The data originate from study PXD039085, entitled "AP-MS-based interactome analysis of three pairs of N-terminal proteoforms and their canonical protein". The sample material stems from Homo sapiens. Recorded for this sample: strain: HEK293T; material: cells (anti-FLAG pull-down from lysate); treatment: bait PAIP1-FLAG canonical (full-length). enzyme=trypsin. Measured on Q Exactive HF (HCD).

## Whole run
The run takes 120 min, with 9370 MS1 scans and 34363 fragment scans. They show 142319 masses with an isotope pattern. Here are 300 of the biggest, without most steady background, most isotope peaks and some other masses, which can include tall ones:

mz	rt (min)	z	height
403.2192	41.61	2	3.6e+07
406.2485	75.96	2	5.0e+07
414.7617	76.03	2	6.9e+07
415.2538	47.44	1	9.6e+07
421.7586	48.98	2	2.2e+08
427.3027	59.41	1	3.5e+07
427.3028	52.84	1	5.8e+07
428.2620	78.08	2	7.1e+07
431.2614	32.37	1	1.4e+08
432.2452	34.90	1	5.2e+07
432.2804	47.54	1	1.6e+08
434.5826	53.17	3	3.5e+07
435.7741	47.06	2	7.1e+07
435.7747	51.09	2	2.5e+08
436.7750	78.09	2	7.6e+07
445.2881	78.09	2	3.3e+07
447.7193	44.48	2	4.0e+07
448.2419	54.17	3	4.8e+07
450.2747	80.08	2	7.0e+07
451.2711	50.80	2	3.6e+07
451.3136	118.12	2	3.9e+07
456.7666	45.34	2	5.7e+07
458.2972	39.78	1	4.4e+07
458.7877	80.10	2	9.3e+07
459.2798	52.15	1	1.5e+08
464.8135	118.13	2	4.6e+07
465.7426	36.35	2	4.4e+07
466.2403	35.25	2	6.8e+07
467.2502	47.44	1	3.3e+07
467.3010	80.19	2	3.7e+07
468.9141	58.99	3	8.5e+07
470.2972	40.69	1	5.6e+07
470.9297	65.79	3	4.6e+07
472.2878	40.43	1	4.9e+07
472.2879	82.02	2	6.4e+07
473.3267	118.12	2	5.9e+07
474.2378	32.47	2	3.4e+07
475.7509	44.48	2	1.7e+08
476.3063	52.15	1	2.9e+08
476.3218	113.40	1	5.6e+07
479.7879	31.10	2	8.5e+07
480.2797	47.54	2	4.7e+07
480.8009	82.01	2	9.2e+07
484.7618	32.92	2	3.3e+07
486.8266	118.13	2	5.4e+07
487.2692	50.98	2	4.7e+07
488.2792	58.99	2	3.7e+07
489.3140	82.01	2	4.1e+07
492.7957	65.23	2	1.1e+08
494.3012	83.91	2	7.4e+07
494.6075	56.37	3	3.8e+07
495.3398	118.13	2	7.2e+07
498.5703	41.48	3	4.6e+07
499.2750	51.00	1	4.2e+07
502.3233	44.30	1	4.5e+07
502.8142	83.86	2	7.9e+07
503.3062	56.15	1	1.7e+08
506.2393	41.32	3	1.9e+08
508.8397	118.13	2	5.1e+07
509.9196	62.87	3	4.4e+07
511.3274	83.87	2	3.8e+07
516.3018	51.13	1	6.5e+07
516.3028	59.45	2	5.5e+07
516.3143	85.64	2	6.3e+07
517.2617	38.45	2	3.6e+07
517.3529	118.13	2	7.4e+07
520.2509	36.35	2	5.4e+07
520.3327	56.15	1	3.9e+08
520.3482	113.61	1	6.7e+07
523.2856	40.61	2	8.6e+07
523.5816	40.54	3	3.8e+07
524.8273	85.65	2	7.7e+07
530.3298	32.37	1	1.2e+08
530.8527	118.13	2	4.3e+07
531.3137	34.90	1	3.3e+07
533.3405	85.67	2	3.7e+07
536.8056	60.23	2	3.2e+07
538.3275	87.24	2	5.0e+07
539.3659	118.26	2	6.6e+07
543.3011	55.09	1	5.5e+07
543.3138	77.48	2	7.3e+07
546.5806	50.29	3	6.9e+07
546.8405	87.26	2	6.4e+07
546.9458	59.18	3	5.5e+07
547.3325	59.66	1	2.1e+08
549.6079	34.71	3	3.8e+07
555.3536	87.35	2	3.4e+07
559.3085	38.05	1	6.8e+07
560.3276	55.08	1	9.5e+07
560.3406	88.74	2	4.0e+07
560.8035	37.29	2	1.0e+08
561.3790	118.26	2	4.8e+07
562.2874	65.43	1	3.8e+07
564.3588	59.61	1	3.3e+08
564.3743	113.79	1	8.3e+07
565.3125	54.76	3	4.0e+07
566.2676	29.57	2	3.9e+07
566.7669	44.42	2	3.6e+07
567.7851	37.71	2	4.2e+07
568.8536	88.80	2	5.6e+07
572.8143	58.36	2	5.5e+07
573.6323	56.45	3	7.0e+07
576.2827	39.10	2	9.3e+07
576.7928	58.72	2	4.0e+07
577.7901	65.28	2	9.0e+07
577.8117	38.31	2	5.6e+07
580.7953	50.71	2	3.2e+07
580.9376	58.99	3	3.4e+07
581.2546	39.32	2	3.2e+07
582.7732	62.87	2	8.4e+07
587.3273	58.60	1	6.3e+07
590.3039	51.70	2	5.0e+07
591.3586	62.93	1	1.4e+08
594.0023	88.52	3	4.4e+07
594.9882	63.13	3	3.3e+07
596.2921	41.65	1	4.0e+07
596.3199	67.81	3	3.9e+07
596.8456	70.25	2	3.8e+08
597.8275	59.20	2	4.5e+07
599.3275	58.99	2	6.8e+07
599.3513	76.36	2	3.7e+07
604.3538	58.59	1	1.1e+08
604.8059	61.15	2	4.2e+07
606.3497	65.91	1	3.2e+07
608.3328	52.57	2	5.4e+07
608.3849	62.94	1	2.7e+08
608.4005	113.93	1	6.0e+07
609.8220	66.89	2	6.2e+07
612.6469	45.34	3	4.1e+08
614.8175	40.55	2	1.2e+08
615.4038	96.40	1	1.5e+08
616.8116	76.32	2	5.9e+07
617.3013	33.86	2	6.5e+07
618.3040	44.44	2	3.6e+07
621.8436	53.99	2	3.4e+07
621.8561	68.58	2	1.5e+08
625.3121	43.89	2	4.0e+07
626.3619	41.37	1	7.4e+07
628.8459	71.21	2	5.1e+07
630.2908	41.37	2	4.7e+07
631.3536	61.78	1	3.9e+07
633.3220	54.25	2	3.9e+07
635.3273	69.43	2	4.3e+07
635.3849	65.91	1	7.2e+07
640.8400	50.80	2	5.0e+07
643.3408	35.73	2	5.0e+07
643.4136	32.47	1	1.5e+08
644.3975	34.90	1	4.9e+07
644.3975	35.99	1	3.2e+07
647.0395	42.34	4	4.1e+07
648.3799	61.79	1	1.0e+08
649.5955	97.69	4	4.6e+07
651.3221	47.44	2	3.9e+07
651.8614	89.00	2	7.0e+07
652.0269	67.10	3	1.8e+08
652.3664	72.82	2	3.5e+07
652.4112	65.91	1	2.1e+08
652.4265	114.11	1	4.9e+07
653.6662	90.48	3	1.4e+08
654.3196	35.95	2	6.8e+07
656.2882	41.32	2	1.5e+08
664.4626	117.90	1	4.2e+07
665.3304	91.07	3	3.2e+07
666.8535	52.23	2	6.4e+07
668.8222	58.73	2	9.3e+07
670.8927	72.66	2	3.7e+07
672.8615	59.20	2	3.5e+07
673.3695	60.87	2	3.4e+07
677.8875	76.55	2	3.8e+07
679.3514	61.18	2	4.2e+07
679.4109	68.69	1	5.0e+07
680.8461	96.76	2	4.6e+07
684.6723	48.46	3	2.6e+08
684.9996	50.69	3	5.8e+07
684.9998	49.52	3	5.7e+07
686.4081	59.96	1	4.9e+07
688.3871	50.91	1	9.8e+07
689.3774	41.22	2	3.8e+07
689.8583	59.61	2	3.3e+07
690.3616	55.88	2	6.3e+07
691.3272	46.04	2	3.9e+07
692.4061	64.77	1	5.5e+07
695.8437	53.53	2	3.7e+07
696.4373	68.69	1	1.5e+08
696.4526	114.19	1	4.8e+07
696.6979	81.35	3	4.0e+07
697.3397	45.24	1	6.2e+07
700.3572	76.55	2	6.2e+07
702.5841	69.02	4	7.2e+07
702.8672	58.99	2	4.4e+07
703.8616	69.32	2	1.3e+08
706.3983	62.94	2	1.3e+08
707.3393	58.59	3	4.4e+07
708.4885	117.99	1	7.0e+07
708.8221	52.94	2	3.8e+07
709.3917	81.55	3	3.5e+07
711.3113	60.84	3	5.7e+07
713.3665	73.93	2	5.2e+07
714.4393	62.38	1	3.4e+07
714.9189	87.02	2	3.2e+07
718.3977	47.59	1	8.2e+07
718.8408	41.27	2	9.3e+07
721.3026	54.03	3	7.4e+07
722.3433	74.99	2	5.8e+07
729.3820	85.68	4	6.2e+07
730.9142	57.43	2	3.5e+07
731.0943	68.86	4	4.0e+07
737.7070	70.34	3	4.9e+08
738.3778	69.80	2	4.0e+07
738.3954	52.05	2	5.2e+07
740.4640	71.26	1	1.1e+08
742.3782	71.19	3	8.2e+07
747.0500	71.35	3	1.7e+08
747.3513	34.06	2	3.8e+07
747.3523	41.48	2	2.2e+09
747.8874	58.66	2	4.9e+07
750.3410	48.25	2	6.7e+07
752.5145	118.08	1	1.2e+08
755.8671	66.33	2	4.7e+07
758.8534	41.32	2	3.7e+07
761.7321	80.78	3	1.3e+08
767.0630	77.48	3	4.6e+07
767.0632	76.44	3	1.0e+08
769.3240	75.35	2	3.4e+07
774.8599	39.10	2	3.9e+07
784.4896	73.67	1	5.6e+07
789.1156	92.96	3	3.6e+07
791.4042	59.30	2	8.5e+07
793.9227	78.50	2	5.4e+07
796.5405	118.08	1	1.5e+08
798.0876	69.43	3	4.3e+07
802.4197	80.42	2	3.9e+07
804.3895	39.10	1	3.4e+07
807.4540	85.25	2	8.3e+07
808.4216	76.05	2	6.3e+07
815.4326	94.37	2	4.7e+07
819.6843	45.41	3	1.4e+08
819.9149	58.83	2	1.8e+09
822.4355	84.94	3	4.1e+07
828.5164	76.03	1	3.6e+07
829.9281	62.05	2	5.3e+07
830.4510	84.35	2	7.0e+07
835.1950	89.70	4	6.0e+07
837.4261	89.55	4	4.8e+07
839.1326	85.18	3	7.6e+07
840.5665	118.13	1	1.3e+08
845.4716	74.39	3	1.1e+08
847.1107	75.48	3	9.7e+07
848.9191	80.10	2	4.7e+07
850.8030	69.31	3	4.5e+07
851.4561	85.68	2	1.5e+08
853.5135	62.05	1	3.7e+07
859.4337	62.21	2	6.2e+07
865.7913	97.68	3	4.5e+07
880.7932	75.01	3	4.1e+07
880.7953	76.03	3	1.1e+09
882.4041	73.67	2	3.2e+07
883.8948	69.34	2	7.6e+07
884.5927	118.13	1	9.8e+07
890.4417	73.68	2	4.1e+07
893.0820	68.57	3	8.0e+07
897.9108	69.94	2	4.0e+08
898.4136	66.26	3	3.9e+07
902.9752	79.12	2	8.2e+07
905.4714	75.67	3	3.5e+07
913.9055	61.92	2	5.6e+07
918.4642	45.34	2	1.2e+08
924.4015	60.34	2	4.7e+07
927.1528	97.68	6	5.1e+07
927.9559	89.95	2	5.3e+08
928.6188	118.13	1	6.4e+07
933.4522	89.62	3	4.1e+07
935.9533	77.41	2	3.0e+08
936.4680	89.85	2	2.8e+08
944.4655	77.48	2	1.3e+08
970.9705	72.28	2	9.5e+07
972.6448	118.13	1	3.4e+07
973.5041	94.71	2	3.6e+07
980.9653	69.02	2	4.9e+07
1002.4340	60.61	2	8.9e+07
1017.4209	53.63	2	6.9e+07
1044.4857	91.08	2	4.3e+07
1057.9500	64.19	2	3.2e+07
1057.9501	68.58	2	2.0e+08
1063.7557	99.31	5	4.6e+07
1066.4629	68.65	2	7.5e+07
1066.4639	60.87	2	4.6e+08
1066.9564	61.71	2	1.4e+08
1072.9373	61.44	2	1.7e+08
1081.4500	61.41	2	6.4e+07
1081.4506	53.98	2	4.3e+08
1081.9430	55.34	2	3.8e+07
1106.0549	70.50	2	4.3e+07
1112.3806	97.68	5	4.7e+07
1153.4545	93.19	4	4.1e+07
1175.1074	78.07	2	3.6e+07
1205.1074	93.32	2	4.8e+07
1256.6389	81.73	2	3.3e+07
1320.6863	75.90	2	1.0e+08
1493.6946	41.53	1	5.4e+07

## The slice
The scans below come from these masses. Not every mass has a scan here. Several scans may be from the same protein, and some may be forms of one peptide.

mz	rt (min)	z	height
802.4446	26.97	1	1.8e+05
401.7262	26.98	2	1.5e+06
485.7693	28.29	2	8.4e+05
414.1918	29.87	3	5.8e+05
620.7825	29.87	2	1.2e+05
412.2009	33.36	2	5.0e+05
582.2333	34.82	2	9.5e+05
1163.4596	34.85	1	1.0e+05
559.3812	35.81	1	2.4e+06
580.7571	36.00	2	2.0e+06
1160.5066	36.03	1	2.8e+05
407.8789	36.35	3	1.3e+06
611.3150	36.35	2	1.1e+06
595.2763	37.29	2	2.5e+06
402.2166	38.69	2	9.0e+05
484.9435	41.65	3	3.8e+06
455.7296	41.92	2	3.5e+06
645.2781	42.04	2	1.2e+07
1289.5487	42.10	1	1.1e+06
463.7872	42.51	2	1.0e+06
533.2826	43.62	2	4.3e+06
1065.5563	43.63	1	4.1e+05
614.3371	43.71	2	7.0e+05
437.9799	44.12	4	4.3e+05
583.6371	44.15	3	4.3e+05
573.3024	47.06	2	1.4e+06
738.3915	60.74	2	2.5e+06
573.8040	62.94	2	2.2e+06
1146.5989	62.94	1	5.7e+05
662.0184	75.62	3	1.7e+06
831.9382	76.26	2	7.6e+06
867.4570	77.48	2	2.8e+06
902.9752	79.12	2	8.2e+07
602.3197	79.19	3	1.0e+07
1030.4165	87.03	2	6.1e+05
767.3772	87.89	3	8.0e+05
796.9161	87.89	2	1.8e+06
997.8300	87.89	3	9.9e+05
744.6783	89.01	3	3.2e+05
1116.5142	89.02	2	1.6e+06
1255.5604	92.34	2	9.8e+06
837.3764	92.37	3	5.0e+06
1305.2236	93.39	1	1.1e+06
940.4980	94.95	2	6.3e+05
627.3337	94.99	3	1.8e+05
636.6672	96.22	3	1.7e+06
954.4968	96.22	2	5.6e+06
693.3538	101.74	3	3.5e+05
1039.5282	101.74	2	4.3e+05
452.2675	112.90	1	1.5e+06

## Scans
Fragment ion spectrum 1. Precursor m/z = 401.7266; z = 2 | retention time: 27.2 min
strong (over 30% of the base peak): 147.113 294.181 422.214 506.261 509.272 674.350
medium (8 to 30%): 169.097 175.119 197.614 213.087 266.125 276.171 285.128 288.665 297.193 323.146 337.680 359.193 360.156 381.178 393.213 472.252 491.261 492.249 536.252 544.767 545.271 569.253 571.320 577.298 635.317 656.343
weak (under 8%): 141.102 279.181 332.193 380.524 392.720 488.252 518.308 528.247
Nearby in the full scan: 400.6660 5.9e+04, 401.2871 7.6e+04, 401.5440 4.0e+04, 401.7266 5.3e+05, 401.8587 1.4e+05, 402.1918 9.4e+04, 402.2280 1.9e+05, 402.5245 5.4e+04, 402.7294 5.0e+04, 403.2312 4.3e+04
Interpretation: KPAPDFK, 98%
Protein: Peroxiredoxin-2 (PRDX2, P32119)
Matched peaks: 141.102 int PA-CO, 147.113 y1, 169.097 int PA, 213.087 int PD, 276.171 y2-H2O, 279.181 b3-H2O, 294.181 y2, 297.193 b3, 337.680 y6^2+, 360.156 int PDF, 381.178 int PAPD, 392.720 p-H2O^2+, 393.213 p-NH3^2+, 488.252 y4-H2O, 491.261 b5-H2O, 492.249 b5-NH3, 506.261 y4, 509.272 b5, 528.247 int PAPDF, 577.298 y5, 656.343 b6, 674.350 y6

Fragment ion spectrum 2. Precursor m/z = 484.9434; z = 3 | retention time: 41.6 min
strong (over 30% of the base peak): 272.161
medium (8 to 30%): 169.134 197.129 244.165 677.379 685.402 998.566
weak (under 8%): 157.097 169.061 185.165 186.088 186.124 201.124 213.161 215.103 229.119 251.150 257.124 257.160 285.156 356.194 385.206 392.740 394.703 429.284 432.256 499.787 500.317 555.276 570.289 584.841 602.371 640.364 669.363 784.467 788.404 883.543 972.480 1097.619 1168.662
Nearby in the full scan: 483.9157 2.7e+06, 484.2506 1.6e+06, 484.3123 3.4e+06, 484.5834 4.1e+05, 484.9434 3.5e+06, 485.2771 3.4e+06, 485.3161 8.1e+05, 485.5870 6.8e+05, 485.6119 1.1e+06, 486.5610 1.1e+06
Interpretation: VGQAVDVVGQAGKPK, 99%
Protein: 26S proteasome non-ATPase regulatory subunit 2 (PSMD2, Q13200)
Matched peaks: 157.097 b2, 244.165 y2, 257.124 int GQA, 257.160 a3, 285.156 b3, 356.194 b4, 385.206 int AVDV, 392.740 y8^2+, 429.284 y4, 499.787 y10^2+, 500.317 y5, 570.289 b6, 584.841 y12^2+, 640.364 y13-NH3^2+, 669.363 b7, 677.379 y14^2+, 685.402 y7, 784.467 y8, 883.543 y9, 998.566 y10, 1097.619 y11, 1168.662 y12

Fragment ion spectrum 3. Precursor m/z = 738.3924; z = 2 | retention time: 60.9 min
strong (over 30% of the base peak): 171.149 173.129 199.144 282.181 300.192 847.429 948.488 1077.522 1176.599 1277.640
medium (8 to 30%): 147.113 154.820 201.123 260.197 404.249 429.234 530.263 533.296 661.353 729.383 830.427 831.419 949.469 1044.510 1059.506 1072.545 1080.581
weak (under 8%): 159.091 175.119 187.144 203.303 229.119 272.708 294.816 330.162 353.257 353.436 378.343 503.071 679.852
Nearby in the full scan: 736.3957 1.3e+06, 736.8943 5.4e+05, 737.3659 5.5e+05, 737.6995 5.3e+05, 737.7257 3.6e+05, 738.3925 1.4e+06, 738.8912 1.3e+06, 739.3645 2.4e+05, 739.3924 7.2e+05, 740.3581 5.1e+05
Interpretation: VVTVETWQEGSLK, 99%
Protein: Glutathione S-transferase P (GSTP1, P09211)
Matched peaks: 147.113 y1, 159.091 imm W, 171.149 a2, 173.129 int VT-CO, 199.144 b2, 201.123 int VT, 229.119 int VE, 260.197 y2, 282.181 b3-H2O, 300.192 b3, 404.249 y4, 429.234 int VTVE, 530.263 y9-H2O^2+, 533.296 y5, 661.353 y6, 679.852 y12-H2O^2+, 729.383 p-H2O^2+, 847.429 y7, 948.488 y8, 1059.506 y9-H2O, 1072.545 b9, 1077.522 y9, 1176.599 y10, 1277.640 y11

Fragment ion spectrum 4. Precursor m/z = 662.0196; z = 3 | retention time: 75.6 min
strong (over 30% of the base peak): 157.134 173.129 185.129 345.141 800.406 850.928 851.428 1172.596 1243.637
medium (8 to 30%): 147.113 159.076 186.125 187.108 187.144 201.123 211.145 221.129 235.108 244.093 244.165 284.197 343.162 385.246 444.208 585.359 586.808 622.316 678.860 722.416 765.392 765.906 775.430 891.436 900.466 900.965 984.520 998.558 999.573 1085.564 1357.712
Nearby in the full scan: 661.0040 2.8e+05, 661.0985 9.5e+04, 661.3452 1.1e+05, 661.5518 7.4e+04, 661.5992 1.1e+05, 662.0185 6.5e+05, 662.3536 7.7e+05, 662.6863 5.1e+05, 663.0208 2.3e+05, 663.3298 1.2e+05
Interpretation: ALVTGGEIASTFDHPELVK, 99%
Protein: T-complex protein 1 subunit beta (CCT2, P78371)
Matched peaks: 147.113 y1, 157.134 a2, 159.076 int TG, 173.129 int VT-CO, 185.129 b2, 201.123 int VT, 244.093 int GGE, 284.197 b3, 345.141 int TGGE, 385.246 b4, 585.359 y5, 586.808 y10^2+, 622.316 y11^2+, 678.860 y12^2+, 722.416 y6, 800.406 y15^2+, 850.928 y16^2+, 851.428 y16^2+ 13C, 900.466 y17^2+, 900.965 y17^2+ 13C, 984.520 y8, 1085.564 y9, 1172.596 y10, 1243.637 y11

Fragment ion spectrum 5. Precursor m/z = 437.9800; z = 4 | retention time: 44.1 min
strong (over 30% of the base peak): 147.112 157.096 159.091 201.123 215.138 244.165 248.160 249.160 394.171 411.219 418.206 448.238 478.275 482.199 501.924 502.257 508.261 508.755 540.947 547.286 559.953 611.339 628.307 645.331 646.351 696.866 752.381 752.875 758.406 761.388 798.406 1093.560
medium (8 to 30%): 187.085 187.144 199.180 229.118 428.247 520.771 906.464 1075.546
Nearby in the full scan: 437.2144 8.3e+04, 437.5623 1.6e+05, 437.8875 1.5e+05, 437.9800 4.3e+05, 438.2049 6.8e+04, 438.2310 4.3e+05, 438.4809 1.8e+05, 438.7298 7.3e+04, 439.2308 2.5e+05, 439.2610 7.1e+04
Interpretation: AGVENGKPTHFTVYTK, 99%
Protein: Filamin-B (FLNB, O75369)
Matched peaks: 147.112 y1, 157.096 int GV, 201.123 int TV, 229.118 int VE, 248.160 y2, 411.219 y3, 448.238 y7^2+, 540.947 y14^3+, 547.286 y9^2+, 559.953 y15^3+, 611.339 y5, 696.866 y12^2+, 752.381 y13-H2O^2+, 752.875 y13-NH3^2+, 758.406 y6, 761.388 y13^2+, 1075.546 y9-H2O, 1093.560 y9

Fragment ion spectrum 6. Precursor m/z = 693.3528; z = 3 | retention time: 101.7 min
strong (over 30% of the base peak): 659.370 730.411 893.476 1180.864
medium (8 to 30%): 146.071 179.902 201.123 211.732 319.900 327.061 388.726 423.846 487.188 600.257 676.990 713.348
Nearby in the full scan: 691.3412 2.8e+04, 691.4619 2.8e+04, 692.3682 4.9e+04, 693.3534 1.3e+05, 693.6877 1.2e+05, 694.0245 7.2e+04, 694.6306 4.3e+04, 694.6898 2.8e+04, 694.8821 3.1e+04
Interpretation: GAGGEDLIMLDIYAIEELR, 90%
Protein: Alanine--tRNA ligase, cytoplasmic (AARS1, P49588)
Matched peaks: 487.188 b6, 600.257 b7, 659.370 y5, 713.348 b8, 730.411 y6, 893.476 y7

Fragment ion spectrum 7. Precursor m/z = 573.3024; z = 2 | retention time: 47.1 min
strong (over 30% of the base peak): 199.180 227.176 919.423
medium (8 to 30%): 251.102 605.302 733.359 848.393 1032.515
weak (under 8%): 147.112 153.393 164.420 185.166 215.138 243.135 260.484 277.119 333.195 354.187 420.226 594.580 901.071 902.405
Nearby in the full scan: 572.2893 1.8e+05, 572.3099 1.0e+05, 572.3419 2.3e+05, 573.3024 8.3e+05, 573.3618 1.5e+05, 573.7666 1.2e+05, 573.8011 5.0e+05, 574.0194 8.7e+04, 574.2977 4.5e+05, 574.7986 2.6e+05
Interpretation: LLADQGQSWK, 99%
Protein: Glutathione S-transferase P (GSTP1, P09211)
Matched peaks: 147.112 y1, 199.180 a2, 227.176 b2, 333.195 y2, 420.226 y3, 605.302 y5, 733.359 y6, 848.393 y7, 902.405 y8-NH3, 919.423 y8, 1032.515 y9

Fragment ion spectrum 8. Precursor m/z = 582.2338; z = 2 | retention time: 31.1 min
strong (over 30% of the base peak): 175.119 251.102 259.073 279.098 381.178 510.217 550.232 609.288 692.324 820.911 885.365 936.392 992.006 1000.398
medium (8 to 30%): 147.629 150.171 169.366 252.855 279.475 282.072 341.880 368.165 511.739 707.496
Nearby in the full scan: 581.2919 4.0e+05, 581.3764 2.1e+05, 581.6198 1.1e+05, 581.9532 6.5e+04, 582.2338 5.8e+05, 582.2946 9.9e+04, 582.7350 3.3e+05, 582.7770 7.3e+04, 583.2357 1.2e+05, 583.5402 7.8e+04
Interpretation: YDEM[+15.9949]VESM[+15.9949]K, 99%
Protein: 14-3-3 protein epsilon (YWHAE, P62258)
Matched peaks: 251.102 a2, 279.098 b2, 381.178 y3, 510.217 y4, 550.232 p-CH4SO^2+, 609.288 y5, 692.324 y6-CH4SO, 885.365 y7, 936.392 y8-CH4SO, 1000.398 y8

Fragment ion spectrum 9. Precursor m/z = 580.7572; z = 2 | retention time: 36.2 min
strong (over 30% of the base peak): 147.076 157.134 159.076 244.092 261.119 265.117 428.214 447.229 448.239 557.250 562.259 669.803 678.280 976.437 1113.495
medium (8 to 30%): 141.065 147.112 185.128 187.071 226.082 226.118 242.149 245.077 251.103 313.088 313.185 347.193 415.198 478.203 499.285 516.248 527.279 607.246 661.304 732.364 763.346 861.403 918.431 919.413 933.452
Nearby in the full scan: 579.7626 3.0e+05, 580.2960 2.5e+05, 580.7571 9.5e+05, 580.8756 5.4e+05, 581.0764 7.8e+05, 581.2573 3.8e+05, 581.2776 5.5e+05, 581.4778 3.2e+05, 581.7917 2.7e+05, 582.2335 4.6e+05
Interpretation: ALQDVEDENQ, 99%
Protein: 14-3-3 protein epsilon (YWHAE, P62258)
Matched peaks: 147.076 y1, 157.134 a2, 185.128 b2, 244.092 y2-NH3, 261.119 y2, 313.185 b3, 428.214 b4, 499.285 a5, 527.279 b5

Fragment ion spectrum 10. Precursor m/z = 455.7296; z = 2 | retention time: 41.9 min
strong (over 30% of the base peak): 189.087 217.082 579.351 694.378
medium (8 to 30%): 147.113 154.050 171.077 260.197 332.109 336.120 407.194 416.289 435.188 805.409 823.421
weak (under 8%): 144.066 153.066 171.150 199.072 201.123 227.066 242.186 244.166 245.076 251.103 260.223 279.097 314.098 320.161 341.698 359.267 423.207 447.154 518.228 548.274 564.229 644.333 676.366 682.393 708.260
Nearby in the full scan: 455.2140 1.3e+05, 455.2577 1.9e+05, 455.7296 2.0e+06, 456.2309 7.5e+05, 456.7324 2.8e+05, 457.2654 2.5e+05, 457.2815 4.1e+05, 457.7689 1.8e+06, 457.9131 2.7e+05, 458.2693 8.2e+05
Interpretation: SEDYGVLK, 99%
Protein: Peroxiredoxin-2 (PRDX2, P32119)
Matched peaks: 147.113 y1, 189.087 a2, 199.072 b2-H2O, 217.082 b2, 227.066 int ED-H2O, 242.186 y2-H2O, 245.076 int ED, 251.103 int DY-CO, 260.197 y2, 279.097 int DY, 314.098 b3-H2O, 320.161 int YGV, 332.109 b3, 336.120 int DYG, 359.267 y3, 416.289 y4, 435.188 int DYGV, 579.351 y5, 676.366 y6-H2O, 694.378 y6, 805.409 y7-H2O, 823.421 y7

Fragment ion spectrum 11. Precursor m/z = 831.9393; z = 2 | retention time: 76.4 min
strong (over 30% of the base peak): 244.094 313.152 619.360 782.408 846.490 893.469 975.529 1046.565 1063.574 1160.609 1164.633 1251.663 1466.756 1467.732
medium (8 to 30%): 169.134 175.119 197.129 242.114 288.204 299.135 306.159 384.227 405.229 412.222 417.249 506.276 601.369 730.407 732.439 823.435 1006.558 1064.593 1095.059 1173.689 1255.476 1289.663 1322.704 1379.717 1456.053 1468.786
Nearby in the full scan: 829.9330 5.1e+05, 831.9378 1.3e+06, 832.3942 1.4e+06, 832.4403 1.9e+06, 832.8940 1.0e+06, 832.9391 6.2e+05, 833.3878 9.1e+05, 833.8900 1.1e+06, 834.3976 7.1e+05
Interpretation: VPSGASTGIYEALELR, 99%
Protein: Alpha-enolase (ENO1, P06733) (or a close relative)
Matched peaks: 169.134 a2, 175.119 y1, 197.129 b2, 242.114 int PSG, 288.204 y2, 313.152 int PSGA, 384.227 a5, 412.222 b5, 417.249 y3, 601.369 y5, 730.407 y6, 782.408 y15^2+, 823.435 p-NH3^2+, 893.469 y7, 1006.558 y8, 1046.565 y9-NH3, 1063.574 y9, 1164.633 y10, 1251.663 y11, 1322.704 y12, 1379.717 y13, 1466.756 y14

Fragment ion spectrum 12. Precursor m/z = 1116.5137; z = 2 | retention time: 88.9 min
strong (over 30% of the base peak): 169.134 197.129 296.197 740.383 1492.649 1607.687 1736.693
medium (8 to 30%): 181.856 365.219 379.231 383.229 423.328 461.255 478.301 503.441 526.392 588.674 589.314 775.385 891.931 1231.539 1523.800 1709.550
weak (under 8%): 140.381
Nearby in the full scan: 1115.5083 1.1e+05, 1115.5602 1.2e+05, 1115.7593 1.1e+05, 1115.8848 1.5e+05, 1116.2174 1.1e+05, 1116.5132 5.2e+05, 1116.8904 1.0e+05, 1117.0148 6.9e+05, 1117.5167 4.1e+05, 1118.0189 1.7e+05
Interpretation: PVVSIEDPFDQDDWGAWQK, 99%
Protein: Alpha-enolase (ENO1, P06733)
Matched peaks: 169.134 a2, 197.129 b2, 296.197 b3, 365.219 b4-H2O, 383.229 b4, 461.255 y3, 478.301 b5-H2O, 589.314 y5, 740.383 b7, 775.385 y6, 1492.649 y12, 1607.687 y13, 1736.693 y14

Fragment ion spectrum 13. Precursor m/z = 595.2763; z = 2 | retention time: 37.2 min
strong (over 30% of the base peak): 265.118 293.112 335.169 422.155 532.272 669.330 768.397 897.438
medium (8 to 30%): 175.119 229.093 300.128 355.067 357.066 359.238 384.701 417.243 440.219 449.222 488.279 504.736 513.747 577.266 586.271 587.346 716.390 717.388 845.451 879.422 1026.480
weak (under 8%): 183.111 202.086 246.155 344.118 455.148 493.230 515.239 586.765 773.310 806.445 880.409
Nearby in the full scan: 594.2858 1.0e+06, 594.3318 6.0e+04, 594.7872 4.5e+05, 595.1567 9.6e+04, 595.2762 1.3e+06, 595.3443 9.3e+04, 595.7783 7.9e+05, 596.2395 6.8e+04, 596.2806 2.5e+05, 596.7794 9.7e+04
Interpretation: YEEVHDLER, 99%
Protein: Nucleosome assembly protein 1-like 4 (NAP1L4, Q99733) (or a close relative)
Matched peaks: 175.119 y1, 265.118 a2, 293.112 b2, 335.169 y5^2+, 384.701 y6^2+, 417.243 y3, 422.155 b3, 440.219 y7-H2O^2+, 449.222 y7^2+, 504.736 y8-H2O^2+, 513.747 y8^2+, 515.239 y4-NH3, 532.272 y4, 586.271 p-H2O^2+, 586.765 p-NH3^2+, 669.330 y5, 768.397 y6, 773.310 b6, 879.422 y7-H2O, 880.409 y7-NH3, 897.438 y7, 1026.480 y8

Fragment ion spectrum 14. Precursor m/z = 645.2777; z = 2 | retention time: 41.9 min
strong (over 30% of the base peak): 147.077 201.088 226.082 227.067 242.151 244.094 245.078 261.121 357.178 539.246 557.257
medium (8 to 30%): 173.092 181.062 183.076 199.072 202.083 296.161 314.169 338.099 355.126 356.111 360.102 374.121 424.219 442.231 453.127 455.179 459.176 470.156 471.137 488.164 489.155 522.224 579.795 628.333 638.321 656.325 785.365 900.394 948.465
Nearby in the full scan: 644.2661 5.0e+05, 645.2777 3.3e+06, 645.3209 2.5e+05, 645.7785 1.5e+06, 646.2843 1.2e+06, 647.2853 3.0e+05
Relative to scan 9, the neutral mass is about 129.04 Da heavier. The peaks in common include that scan's y1 and y2. Moved by the same mass: that scan's b2 to 314.169 (b3 here), b3 to 442.231 (b4 here), b4 to 557.257 (b5 here), b5 to 656.325 (b6 here).
Interpretation: EALQDVEDENQ, 99%
Protein: 14-3-3 protein epsilon (YWHAE, P62258)
Matched peaks: 147.077 y1, 173.092 a2, 183.076 b2-H2O, 201.088 b2, 227.067 int ED-H2O, 242.151 int LQ, 244.094 y2-NH3, 245.078 int ED, 261.121 y2, 296.161 b3-H2O, 314.169 b3, 356.111 int EDE-H2O, 357.178 int LQD, 374.121 int EDE, 424.219 b4-H2O, 442.231 b4, 459.176 int DVED, 488.164 y4-NH3, 539.246 b5-H2O, 557.257 b5, 628.333 a6, 638.321 b6-H2O, 656.325 b6, 785.365 b7, 900.394 b8

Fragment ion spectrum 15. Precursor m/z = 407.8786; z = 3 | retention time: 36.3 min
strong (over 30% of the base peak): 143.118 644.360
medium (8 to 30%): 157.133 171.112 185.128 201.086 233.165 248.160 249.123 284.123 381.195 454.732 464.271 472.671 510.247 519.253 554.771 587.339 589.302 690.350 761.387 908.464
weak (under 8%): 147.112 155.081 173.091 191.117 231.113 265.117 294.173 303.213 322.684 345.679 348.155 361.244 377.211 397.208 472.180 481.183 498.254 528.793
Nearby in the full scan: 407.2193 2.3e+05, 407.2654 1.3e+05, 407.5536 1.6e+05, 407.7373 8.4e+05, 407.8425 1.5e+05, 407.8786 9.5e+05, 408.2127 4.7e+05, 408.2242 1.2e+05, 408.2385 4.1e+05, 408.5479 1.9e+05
Interpretation: LAEFATGNDRK, 99%
Protein: 14-3-3 protein epsilon (YWHAE, P62258)
Matched peaks: 147.112 y1, 157.133 a2, 185.128 b2, 303.213 y2, 345.679 y6^2+, 348.155 int AEF, 381.195 y7^2+, 454.732 y8^2+, 510.247 y9-H2O^2+, 519.253 y9^2+, 554.771 y10^2+, 589.302 y5, 690.350 b7, 761.387 y7, 908.464 y8

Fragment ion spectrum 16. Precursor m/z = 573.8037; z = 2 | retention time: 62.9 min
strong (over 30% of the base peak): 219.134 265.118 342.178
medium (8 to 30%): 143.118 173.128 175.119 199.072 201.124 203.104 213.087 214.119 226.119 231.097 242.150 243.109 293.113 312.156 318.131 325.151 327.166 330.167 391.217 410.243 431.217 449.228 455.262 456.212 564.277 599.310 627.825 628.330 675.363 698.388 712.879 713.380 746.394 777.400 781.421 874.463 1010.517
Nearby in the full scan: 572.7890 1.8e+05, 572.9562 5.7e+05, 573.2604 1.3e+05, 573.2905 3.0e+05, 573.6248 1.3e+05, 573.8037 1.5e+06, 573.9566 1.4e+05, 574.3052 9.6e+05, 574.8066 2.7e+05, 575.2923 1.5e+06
Interpretation: VNQIGSVTESL, 85%; or VNQIGSVTESI, 15%
Mass alone cannot separate the I and L versions.
Protein: Alpha-enolase (ENO1, P06733) (or a close relative)
Matched peaks for the leading candidate: 201.124 y2-H2O, 203.104 int TE-CO, 213.087 int TE-H2O, 214.119 b2, 219.134 y2, 231.097 int TE, 242.150 int QI, 243.109 int NQ, 318.131 int TES, 325.151 b3-NH3, 330.167 y3-H2O, 342.178 b3, 431.217 y4-H2O, 449.228 y4, 455.262 b4, 599.310 b6, 698.388 b7, 781.421 b8-H2O

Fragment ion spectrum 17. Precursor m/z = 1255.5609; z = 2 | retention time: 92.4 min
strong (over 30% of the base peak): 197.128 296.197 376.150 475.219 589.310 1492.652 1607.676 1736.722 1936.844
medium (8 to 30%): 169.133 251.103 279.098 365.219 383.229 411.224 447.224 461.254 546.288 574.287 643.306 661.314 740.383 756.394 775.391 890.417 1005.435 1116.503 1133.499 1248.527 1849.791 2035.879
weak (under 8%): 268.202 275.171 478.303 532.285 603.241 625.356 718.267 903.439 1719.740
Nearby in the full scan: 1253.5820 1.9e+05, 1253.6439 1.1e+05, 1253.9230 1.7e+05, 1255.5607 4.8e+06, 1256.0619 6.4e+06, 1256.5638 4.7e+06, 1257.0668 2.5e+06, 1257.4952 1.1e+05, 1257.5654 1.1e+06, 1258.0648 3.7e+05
Compared with scan 12, the neutral mass is about 278.09 Da heavier. Shared peaks include that scan's y3, y5, y6, y12, y13 and y14. Shifted by that mass: that scan's b2 to 475.219 (b4 here), b3 to 574.287 (b5 here), b4 to 661.314 (b6 here).
Interpretation: DYPVVSIEDPFDQDDWGAWQK, 99%
Protein: Alpha-enolase (ENO1, P06733)
Matched peaks: 169.133 int PV-CO, 197.128 int PV, 251.103 a2, 275.171 y2, 279.098 b2, 296.197 int PVV, 376.150 b3, 383.229 int PVVS, 447.224 a4, 461.254 y3, 475.219 b4, 532.285 y4, 546.288 a5, 574.287 b5, 589.310 y5, 603.241 int PFDQD, 625.356 int PVVSIE, 643.306 b6-H2O, 661.314 b6, 718.267 int PFDQDD, 756.394 b7-H2O, 775.391 y6, 890.417 y7, 903.439 b8, 1005.435 y8, 1116.503 y19^2+, 1133.499 y9, 1248.527 y10, 1492.652 y12, 1607.676 y13, 1736.722 y14, 1849.791 y15, 1936.844 y16, 2035.879 y17

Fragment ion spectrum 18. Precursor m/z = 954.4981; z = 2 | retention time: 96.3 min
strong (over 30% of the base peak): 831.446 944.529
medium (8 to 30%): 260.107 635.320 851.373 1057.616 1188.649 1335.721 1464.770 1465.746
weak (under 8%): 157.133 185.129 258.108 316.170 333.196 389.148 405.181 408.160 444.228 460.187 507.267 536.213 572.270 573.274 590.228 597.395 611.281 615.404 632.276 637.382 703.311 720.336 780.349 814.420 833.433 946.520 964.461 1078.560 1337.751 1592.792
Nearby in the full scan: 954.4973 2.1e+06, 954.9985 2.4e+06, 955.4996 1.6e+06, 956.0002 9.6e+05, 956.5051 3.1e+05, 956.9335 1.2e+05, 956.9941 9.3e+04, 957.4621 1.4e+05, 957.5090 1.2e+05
Interpretation: LAMQEFMILPVGAANFR, 99%
Protein: Alpha-enolase (ENO1, P06733)
Matched peaks: 157.133 a2, 185.129 b2, 258.108 int QE, 260.107 int MQ, 316.170 b3, 389.148 int MQE, 408.160 int EFM, 444.228 b4, 460.187 int AMQE, 507.267 y4, 536.213 int MQEF, 573.274 b5, 635.320 y6, 703.311 b6-NH3, 720.336 b6, 814.420 y8-NH3, 831.446 y8, 851.373 b7, 944.529 y9, 964.461 b8, 1057.616 y10, 1188.649 y11, 1335.721 y12, 1464.770 y13

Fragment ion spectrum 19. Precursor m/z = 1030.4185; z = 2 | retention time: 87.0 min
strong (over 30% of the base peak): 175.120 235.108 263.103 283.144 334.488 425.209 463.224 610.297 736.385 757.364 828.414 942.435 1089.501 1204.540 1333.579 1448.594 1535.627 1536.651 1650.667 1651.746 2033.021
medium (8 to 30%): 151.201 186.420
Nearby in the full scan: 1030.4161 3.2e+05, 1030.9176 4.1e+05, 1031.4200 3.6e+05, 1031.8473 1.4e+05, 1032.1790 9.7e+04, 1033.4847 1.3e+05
Interpretation: FDFDSDEDFNAFFNSSR, 99%
Protein: Exportin-5 (XPO5, Q9HAV4)
Matched peaks: 175.120 y1, 235.108 a2, 263.103 b2, 463.224 y4, 610.297 y5, 757.364 y6, 828.414 y7, 942.435 y8, 1089.501 y9, 1204.540 y10, 1333.579 y11, 1448.594 y12, 1535.627 y13, 1650.667 y14

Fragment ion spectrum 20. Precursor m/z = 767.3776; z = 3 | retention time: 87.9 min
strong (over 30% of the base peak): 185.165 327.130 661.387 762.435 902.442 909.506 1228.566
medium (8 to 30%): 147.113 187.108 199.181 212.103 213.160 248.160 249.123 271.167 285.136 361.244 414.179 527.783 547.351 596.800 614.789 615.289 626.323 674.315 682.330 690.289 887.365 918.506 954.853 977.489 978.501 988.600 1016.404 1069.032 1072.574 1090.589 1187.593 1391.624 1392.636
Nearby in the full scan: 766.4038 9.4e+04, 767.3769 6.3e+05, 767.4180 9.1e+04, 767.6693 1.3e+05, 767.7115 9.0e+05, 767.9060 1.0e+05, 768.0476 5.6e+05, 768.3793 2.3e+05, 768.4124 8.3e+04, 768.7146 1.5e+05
Interpretation: VLEFHFEPNDYFTNSVLTK, 99%
Protein: Nucleosome assembly protein 1-like 4 (NAP1L4, Q99733)
Matched peaks: 147.113 y1, 185.165 a2, 187.108 int SV, 212.103 int PN, 213.160 b2, 248.160 y2, 249.123 int FT, 285.136 int FH, 327.130 int PND, 361.244 y3, 414.179 int EFH, 527.783 y9-H2O^2+, 547.351 y5, 614.789 b10^2+, 615.289 b10^2+ 13C, 626.323 b5, 661.387 y6, 762.435 y7, 902.442 b7, 909.506 y8, 1072.574 y9, 1187.593 y10, 1228.566 b10, 1391.624 b11, 1392.636 b11 13C

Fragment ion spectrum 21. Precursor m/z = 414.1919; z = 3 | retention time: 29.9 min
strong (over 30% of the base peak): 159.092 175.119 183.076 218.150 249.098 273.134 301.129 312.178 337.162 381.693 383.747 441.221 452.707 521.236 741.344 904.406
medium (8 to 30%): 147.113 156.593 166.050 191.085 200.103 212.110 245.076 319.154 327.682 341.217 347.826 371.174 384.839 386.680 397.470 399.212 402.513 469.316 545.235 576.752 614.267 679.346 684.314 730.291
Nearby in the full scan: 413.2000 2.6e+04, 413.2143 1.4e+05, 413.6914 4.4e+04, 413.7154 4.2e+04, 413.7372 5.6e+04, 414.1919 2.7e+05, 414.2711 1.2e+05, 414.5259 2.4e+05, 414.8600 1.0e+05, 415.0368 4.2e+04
Interpretation: AQHYGGWEHR, 99%
Protein: Neutral alpha-glucosidase AB (GANAB, Q14697)
Matched peaks: 156.593 y2^2+, 159.092 imm W, 175.119 y1, 183.076 b2-NH3, 200.103 b2, 212.110 y3-H2O^2+, 273.134 int HY-CO, 301.129 int HY, 312.178 y2, 319.154 b3-H2O, 337.162 b3, 347.826 y8^3+, 371.174 y6^2+, 441.221 y3, 452.707 y7^2+, 521.236 y8^2+, 576.752 y9-NH3^2+, 614.267 b6, 684.314 y5, 741.344 y6, 904.406 y7

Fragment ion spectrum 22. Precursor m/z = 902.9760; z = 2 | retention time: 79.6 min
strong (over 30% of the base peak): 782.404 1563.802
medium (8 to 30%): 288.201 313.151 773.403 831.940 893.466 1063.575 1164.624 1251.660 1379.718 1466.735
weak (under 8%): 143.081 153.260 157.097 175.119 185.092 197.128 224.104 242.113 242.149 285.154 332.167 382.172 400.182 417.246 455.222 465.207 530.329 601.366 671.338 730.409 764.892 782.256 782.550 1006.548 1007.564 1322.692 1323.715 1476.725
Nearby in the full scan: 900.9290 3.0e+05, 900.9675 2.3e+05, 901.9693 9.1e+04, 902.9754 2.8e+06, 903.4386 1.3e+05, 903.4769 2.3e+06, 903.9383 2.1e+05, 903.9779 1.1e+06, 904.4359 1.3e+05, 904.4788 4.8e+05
Relative to scan 11, the neutral mass is about 142.07 Da heavier. Recurring here: that scan's y8, y9, y10, y11, y12, y13, y14 and y15^2+.
Interpretation: AAVPSGASTGIYEALELR, 99%
Protein: Alpha-enolase (ENO1, P06733) (or a close relative)
Matched peaks: 143.081 b2, 157.097 int PS-CO, 175.119 y1, 185.092 int PS, 197.128 int VP, 224.104 int PSG-H2O, 242.113 int PSG, 242.149 b3, 288.201 y2, 313.151 int PSGA, 400.182 int PSGAS, 417.246 y3, 530.329 y4, 601.366 y5, 730.409 y6, 773.403 y15-H2O^2+, 782.404 y15^2+, 831.940 y16^2+, 893.466 y7, 1006.548 y8, 1063.575 y9, 1164.624 y10, 1251.660 y11, 1322.692 y12, 1379.718 y13, 1466.735 y14, 1563.802 y15

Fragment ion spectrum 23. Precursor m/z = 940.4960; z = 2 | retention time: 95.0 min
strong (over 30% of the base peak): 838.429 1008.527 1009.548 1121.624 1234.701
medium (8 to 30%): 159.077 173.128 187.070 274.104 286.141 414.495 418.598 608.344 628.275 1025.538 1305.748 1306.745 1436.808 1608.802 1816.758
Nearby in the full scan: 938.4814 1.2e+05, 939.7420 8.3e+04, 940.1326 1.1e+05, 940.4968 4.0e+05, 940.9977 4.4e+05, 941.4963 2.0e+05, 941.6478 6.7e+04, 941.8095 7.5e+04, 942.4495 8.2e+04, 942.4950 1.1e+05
Interpretation: GTIGDMAILGITESFQVK, 99%
Protein: T-complex protein 1 subunit beta (CCT2, P78371)
Matched peaks: 159.077 b2, 286.141 int IGD, 608.344 y5, 628.275 b7-H2O, 838.429 y7, 1008.527 y9, 1121.624 y10, 1234.701 y11, 1305.748 y12, 1306.745 y12 13C, 1436.808 y13, 1608.802 y15

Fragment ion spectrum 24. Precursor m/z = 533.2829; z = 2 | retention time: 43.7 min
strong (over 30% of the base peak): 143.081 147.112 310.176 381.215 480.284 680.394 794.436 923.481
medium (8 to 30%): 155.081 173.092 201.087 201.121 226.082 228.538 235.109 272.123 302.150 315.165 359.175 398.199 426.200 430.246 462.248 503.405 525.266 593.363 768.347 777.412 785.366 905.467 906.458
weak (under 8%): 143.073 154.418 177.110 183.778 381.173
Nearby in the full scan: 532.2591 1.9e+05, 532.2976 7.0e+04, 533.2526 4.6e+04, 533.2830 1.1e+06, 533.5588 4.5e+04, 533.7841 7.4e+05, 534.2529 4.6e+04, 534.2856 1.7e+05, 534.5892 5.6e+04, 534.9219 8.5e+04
Interpretation: AAENSLVAYK, 99%
Protein: 14-3-3 protein epsilon (YWHAE, P62258)
Matched peaks: 143.081 b2, 147.112 y1, 173.092 int AE-CO, 201.087 int AE, 201.121 int SL, 235.109 int AY, 272.123 b3, 310.176 y2, 315.165 int NSL, 381.215 y3, 462.248 y8^2+, 480.284 y4, 593.363 y5, 680.394 y6, 777.412 y7-NH3, 794.436 y7, 905.467 y8-H2O, 906.458 y8-NH3, 923.481 y8

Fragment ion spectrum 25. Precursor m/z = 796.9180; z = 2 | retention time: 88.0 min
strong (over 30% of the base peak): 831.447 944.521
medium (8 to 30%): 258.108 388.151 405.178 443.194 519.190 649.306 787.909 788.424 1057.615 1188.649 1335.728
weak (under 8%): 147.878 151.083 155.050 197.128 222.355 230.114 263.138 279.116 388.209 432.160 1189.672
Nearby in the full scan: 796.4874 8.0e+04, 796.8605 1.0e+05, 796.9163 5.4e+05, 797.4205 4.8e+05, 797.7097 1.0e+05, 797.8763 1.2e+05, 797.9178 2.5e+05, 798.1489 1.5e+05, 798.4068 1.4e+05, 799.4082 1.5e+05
Against scan 18, this peptide measures about 315.16 Da lighter. Recurring here: scan 18's y8, y9, y10, y11 and y12. Moved by the same mass: scan 18's b5 to 258.108 (b2 here), b6 to 405.178 (b3 here), b8 to 649.306 (b5 here).
Interpretation: QEFMILPVGAANFR, 90%
Protein: Alpha-enolase (ENO1, P06733)
Matched peaks: 197.128 int PV, 230.114 a2, 258.108 b2, 279.116 int FM, 388.151 b3-NH3, 405.178 b3, 519.190 b4-NH3, 649.306 b5, 787.909 p-H2O^2+, 831.447 y8, 944.521 y9, 1057.615 y10, 1188.649 y11, 1335.728 y12

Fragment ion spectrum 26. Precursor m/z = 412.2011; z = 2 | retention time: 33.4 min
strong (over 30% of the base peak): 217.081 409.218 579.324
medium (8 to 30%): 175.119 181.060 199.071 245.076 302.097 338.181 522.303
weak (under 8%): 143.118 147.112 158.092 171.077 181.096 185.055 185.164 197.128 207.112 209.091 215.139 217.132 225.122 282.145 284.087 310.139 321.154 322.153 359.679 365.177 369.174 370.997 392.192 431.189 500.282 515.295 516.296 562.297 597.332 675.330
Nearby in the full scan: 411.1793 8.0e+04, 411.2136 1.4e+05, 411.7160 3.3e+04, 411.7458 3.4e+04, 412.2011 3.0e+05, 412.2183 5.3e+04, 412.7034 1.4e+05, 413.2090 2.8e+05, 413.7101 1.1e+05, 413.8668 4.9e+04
Interpretation: DEGIAYR, 99%
Protein: Peroxiredoxin-2 (PRDX2, P32119)
Matched peaks: 158.092 y1-NH3, 175.119 y1, 217.081 a2, 245.076 b2, 284.087 b3-H2O, 302.097 b3, 321.154 y2-NH3, 338.181 y2, 392.192 y3-NH3, 409.218 y3, 522.303 y4, 562.297 y5-NH3, 579.324 y5

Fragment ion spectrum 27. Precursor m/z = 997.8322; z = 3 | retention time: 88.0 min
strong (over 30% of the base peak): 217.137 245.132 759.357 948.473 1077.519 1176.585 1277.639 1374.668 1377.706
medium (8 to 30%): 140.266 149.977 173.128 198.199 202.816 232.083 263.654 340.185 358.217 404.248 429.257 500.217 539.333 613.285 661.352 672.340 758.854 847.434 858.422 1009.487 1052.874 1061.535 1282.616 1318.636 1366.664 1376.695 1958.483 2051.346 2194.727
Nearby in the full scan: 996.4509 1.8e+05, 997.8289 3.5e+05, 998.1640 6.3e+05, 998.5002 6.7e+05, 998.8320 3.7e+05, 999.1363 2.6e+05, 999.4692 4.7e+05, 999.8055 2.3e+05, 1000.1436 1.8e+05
Against scan 3, this peptide measures about 1515.70 Da heavier. The peaks in common include that scan's y4, y6, y7, y8, y9, y10 and y11.
Interpretation: MLLADQGQSWKEEVVTVETWQEGSLK, 99%
Protein: Glutathione S-transferase P (GSTP1, P09211)
Matched peaks: 217.137 a2, 245.132 b2, 358.217 b3, 404.248 y4, 429.257 b4, 661.352 y6, 672.340 b6, 758.854 b13^2+, 759.357 b13^2+ 13C, 847.434 y7, 858.422 y15-H2O^2+, 948.473 y8, 1077.519 y9, 1176.585 y10, 1277.639 y11, 1366.664 b24^2+, 1376.695 y12, 1377.706 y12 13C

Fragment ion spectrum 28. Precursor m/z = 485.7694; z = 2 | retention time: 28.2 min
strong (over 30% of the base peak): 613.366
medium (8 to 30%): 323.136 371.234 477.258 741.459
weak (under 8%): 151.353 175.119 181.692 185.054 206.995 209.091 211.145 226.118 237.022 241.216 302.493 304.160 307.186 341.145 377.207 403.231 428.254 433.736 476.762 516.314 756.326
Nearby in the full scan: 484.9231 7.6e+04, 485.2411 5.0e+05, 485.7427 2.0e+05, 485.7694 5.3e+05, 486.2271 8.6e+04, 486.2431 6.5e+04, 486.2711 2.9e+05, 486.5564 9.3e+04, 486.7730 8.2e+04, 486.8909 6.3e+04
Interpretation: DNKPLVER, 99%
Protein: Signal recognition particle subunit SRP68 (SRP68, Q9UHB9)
Matched peaks: 175.119 y1, 211.145 int PL, 304.160 y2, 307.186 y5^2+, 341.145 b3-NH3, 371.234 y6^2+, 403.231 y3, 428.254 y7^2+, 476.762 p-H2O^2+, 477.258 p-NH3^2+, 516.314 y4, 613.366 y5, 741.459 y6

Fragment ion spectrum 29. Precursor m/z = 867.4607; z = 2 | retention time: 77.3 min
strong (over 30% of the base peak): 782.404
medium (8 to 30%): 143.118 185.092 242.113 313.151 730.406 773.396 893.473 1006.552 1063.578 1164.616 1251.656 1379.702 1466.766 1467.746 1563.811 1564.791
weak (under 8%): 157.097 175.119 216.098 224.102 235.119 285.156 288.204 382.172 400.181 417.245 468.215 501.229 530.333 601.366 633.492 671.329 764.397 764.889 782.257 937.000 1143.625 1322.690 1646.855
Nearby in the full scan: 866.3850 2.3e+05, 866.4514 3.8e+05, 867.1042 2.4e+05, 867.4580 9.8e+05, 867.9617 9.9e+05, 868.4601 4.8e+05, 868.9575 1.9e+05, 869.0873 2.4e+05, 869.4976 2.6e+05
Relative to scan 22, this peptide measures about 71.03 Da lighter. The peaks in common include scan 22's y9, y10, y11, y12, y13, y14, y15 and y15^2+.
Interpretation: AVPSGASTGIYEALELR, 99%
Protein: Alpha-enolase (ENO1, P06733) (or a close relative)
Matched peaks: 143.118 a2, 157.097 int PS-CO, 175.119 y1, 185.092 int PS, 216.098 int SGA, 224.102 int PSG-H2O, 242.113 int PSG, 288.204 y2, 313.151 int PSGA, 400.181 int PSGAS, 417.245 y3, 501.229 int PSGAST, 530.333 y4, 601.366 y5, 671.329 b8, 730.406 y6, 773.396 y15-H2O^2+, 782.404 y15^2+, 893.473 y7, 1006.552 y8, 1063.578 y9, 1164.616 y10, 1251.656 y11, 1322.690 y12, 1379.702 y13, 1466.766 y14, 1563.811 y15

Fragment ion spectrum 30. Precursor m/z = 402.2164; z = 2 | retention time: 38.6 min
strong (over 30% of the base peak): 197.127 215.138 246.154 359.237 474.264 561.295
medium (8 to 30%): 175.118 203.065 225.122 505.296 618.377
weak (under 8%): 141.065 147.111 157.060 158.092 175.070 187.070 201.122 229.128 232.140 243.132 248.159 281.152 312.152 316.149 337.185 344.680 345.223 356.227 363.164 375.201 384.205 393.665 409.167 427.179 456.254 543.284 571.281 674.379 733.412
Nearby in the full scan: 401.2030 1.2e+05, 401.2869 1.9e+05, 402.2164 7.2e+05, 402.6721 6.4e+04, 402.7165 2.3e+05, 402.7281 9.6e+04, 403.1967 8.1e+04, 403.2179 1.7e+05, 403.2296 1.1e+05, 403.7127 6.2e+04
Interpretation: ELSDLAR, 95%
Protein: Ubiquitin-conjugating enzyme E2 D3 (UBE2D3, P61077) (or a close relative)
Matched peaks: 158.092 y1-NH3, 175.070 int SD-CO, 175.118 y1, 201.122 int LS, 203.065 int SD, 215.138 a2, 225.122 b2-H2O, 229.128 y2-NH3, 243.132 b2, 246.154 y2, 281.152 y5^2+, 312.152 b3-H2O, 316.149 int LSD, 359.237 y3, 427.179 b4-H2O, 456.254 y4-H2O, 474.264 y4, 543.284 y5-H2O, 561.295 y5, 674.379 y6

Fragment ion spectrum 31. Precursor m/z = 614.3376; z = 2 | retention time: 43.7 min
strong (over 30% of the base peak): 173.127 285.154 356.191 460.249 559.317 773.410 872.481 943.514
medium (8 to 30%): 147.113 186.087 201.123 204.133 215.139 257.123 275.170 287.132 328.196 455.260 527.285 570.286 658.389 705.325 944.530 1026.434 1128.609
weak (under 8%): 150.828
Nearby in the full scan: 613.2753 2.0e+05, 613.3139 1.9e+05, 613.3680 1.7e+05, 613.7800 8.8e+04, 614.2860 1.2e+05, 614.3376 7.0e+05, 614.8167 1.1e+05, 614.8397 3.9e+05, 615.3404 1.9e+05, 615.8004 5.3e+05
Relative to scan 2, the neutral mass is about 225.15 Da lighter. Recurring here: that scan's b3, b4 and b6. Shifted by that mass: scan 2's y4 to 204.133 (y2 here), y5 to 275.170 (y3 here), y7 to 460.249 (y5 here), y8 to 559.317 (y6 here), y9 to 658.389 (y7 here).
Interpretation: VGQAVDVVGQAGK, 99%
Protein: 26S proteasome non-ATPase regulatory subunit 2 (PSMD2, Q13200)
Matched peaks: 147.113 y1, 186.087 int GQ, 204.133 y2, 257.123 int GQA, 275.170 y3, 285.154 b3, 328.196 a4, 356.191 b4, 455.260 b5, 460.249 y5, 527.285 y11-H2O^2+, 559.317 y6, 570.286 b6, 658.389 y7, 773.410 y8, 872.481 y9, 943.514 y10

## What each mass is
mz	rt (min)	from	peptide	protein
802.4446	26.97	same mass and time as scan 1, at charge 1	KPAPDFK	PRDX2
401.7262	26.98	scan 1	KPAPDFK	PRDX2
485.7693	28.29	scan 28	DNKPLVER	SRP68
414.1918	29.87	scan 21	AQHYGGWEHR	GANAB
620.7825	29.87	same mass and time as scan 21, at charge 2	AQHYGGWEHR	GANAB
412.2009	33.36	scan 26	DEGIAYR	PRDX2
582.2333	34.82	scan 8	YDEM[+15.9949]VESM[+15.9949]K	YWHAE
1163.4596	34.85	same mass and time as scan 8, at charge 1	YDEM[+15.9949]VESM[+15.9949]K	YWHAE
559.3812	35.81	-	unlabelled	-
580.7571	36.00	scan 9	ALQDVEDENQ	YWHAE
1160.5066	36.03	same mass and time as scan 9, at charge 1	ALQDVEDENQ	YWHAE
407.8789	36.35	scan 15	LAEFATGNDRK	YWHAE
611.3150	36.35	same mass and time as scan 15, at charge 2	LAEFATGNDRK	YWHAE
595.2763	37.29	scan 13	YEEVHDLER	NAP1L4 (or a close relative)
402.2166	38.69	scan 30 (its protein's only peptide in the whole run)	ELSDLAR	UBE2D3 (or a close relative) (rests on one peptide)
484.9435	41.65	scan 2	VGQAVDVVGQAGKPK	PSMD2
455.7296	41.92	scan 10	SEDYGVLK	PRDX2
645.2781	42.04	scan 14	EALQDVEDENQ	YWHAE
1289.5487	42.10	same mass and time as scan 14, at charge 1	EALQDVEDENQ	YWHAE
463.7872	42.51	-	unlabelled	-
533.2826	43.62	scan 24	AAENSLVAYK	YWHAE
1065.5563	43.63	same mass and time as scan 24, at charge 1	AAENSLVAYK	YWHAE
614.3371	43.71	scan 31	VGQAVDVVGQAGK	PSMD2
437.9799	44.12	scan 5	AGVENGKPTHFTVYTK	FLNB
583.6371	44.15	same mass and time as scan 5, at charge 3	AGVENGKPTHFTVYTK	FLNB
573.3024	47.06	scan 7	LLADQGQSWK	GSTP1
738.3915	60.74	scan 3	VVTVETWQEGSLK	GSTP1
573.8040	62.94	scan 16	VNQIGSVTESL	ENO1 (or a close relative)
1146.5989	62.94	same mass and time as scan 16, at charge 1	VNQIGSVTESL	ENO1 (or a close relative)
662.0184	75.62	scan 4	ALVTGGEIASTFDHPELVK	CCT2
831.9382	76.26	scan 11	VPSGASTGIYEALELR	ENO1 (or a close relative)
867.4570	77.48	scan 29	AVPSGASTGIYEALELR	ENO1 (or a close relative)
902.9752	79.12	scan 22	AAVPSGASTGIYEALELR	ENO1 (or a close relative)
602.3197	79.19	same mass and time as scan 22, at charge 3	AAVPSGASTGIYEALELR	ENO1 (or a close relative)
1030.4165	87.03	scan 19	FDFDSDEDFNAFFNSSR	XPO5
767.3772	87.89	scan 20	VLEFHFEPNDYFTNSVLTK	NAP1L4
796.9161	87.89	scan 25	QEFMILPVGAANFR	ENO1
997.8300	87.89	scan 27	MLLADQGQSWKEEVVTVETWQEGSLK	GSTP1
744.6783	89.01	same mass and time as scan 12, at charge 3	PVVSIEDPFDQDDWGAWQK	ENO1
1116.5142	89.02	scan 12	PVVSIEDPFDQDDWGAWQK	ENO1
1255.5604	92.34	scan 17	DYPVVSIEDPFDQDDWGAWQK	ENO1
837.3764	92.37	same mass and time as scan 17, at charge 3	DYPVVSIEDPFDQDDWGAWQK	ENO1
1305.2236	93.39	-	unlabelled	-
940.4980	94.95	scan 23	GTIGDMAILGITESFQVK	CCT2
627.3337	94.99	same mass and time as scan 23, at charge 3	GTIGDMAILGITESFQVK	CCT2
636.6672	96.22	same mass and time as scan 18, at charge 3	LAMQEFMILPVGAANFR	ENO1
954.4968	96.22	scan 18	LAMQEFMILPVGAANFR	ENO1
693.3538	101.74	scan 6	GAGGEDLIMLDIYAIEELR	AARS1
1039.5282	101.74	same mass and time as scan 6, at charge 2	GAGGEDLIMLDIYAIEELR	AARS1
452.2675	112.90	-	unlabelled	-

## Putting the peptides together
- Scans 1, 10 and 26: 3 peptides of Peroxiredoxin-2 (PRDX2, P32119). These scans cover residues 10-16, 112-119 and 121-127 of its 198 residues.
- Scans 2 and 31: 2 peptides of 26S proteasome non-ATPase regulatory subunit 2 (PSMD2, Q13200). These scans cover residues 846-860 of its 908 residues.
- Scans 3, 7 and 27: 3 peptides of Glutathione S-transferase P (GSTP1, P09211). These scans cover residues 20-45 of its 210 residues.
- Scans 4 and 23: 2 peptides of T-complex protein 1 subunit beta (CCT2, P78371). These scans cover residues 324-342 and 483-500 of its 535 residues.
- Scans 8, 9, 14, 15 and 24: 5 peptides of 14-3-3 protein epsilon (YWHAE, P62258). These scans cover residues 20-28, 132-142, 144-153 and 245-255 of its 255 residues.
- Scans 11, 12, 16, 17, 18, 22, 25 and 29: 8 peptides of Alpha-enolase (ENO1, P06733). These scans cover residues 33-50, 163-179, 286-306 and 344-354 of its 434 residues. 4 of the peptides could also come from a close relative.
- Scans 13 and 20: 2 peptides of Nucleosome assembly protein 1-like 4 (NAP1L4, Q99733). These scans cover residues 85-93 and 205-223 of its 375 residues. 1 of the peptides could also come from a close relative.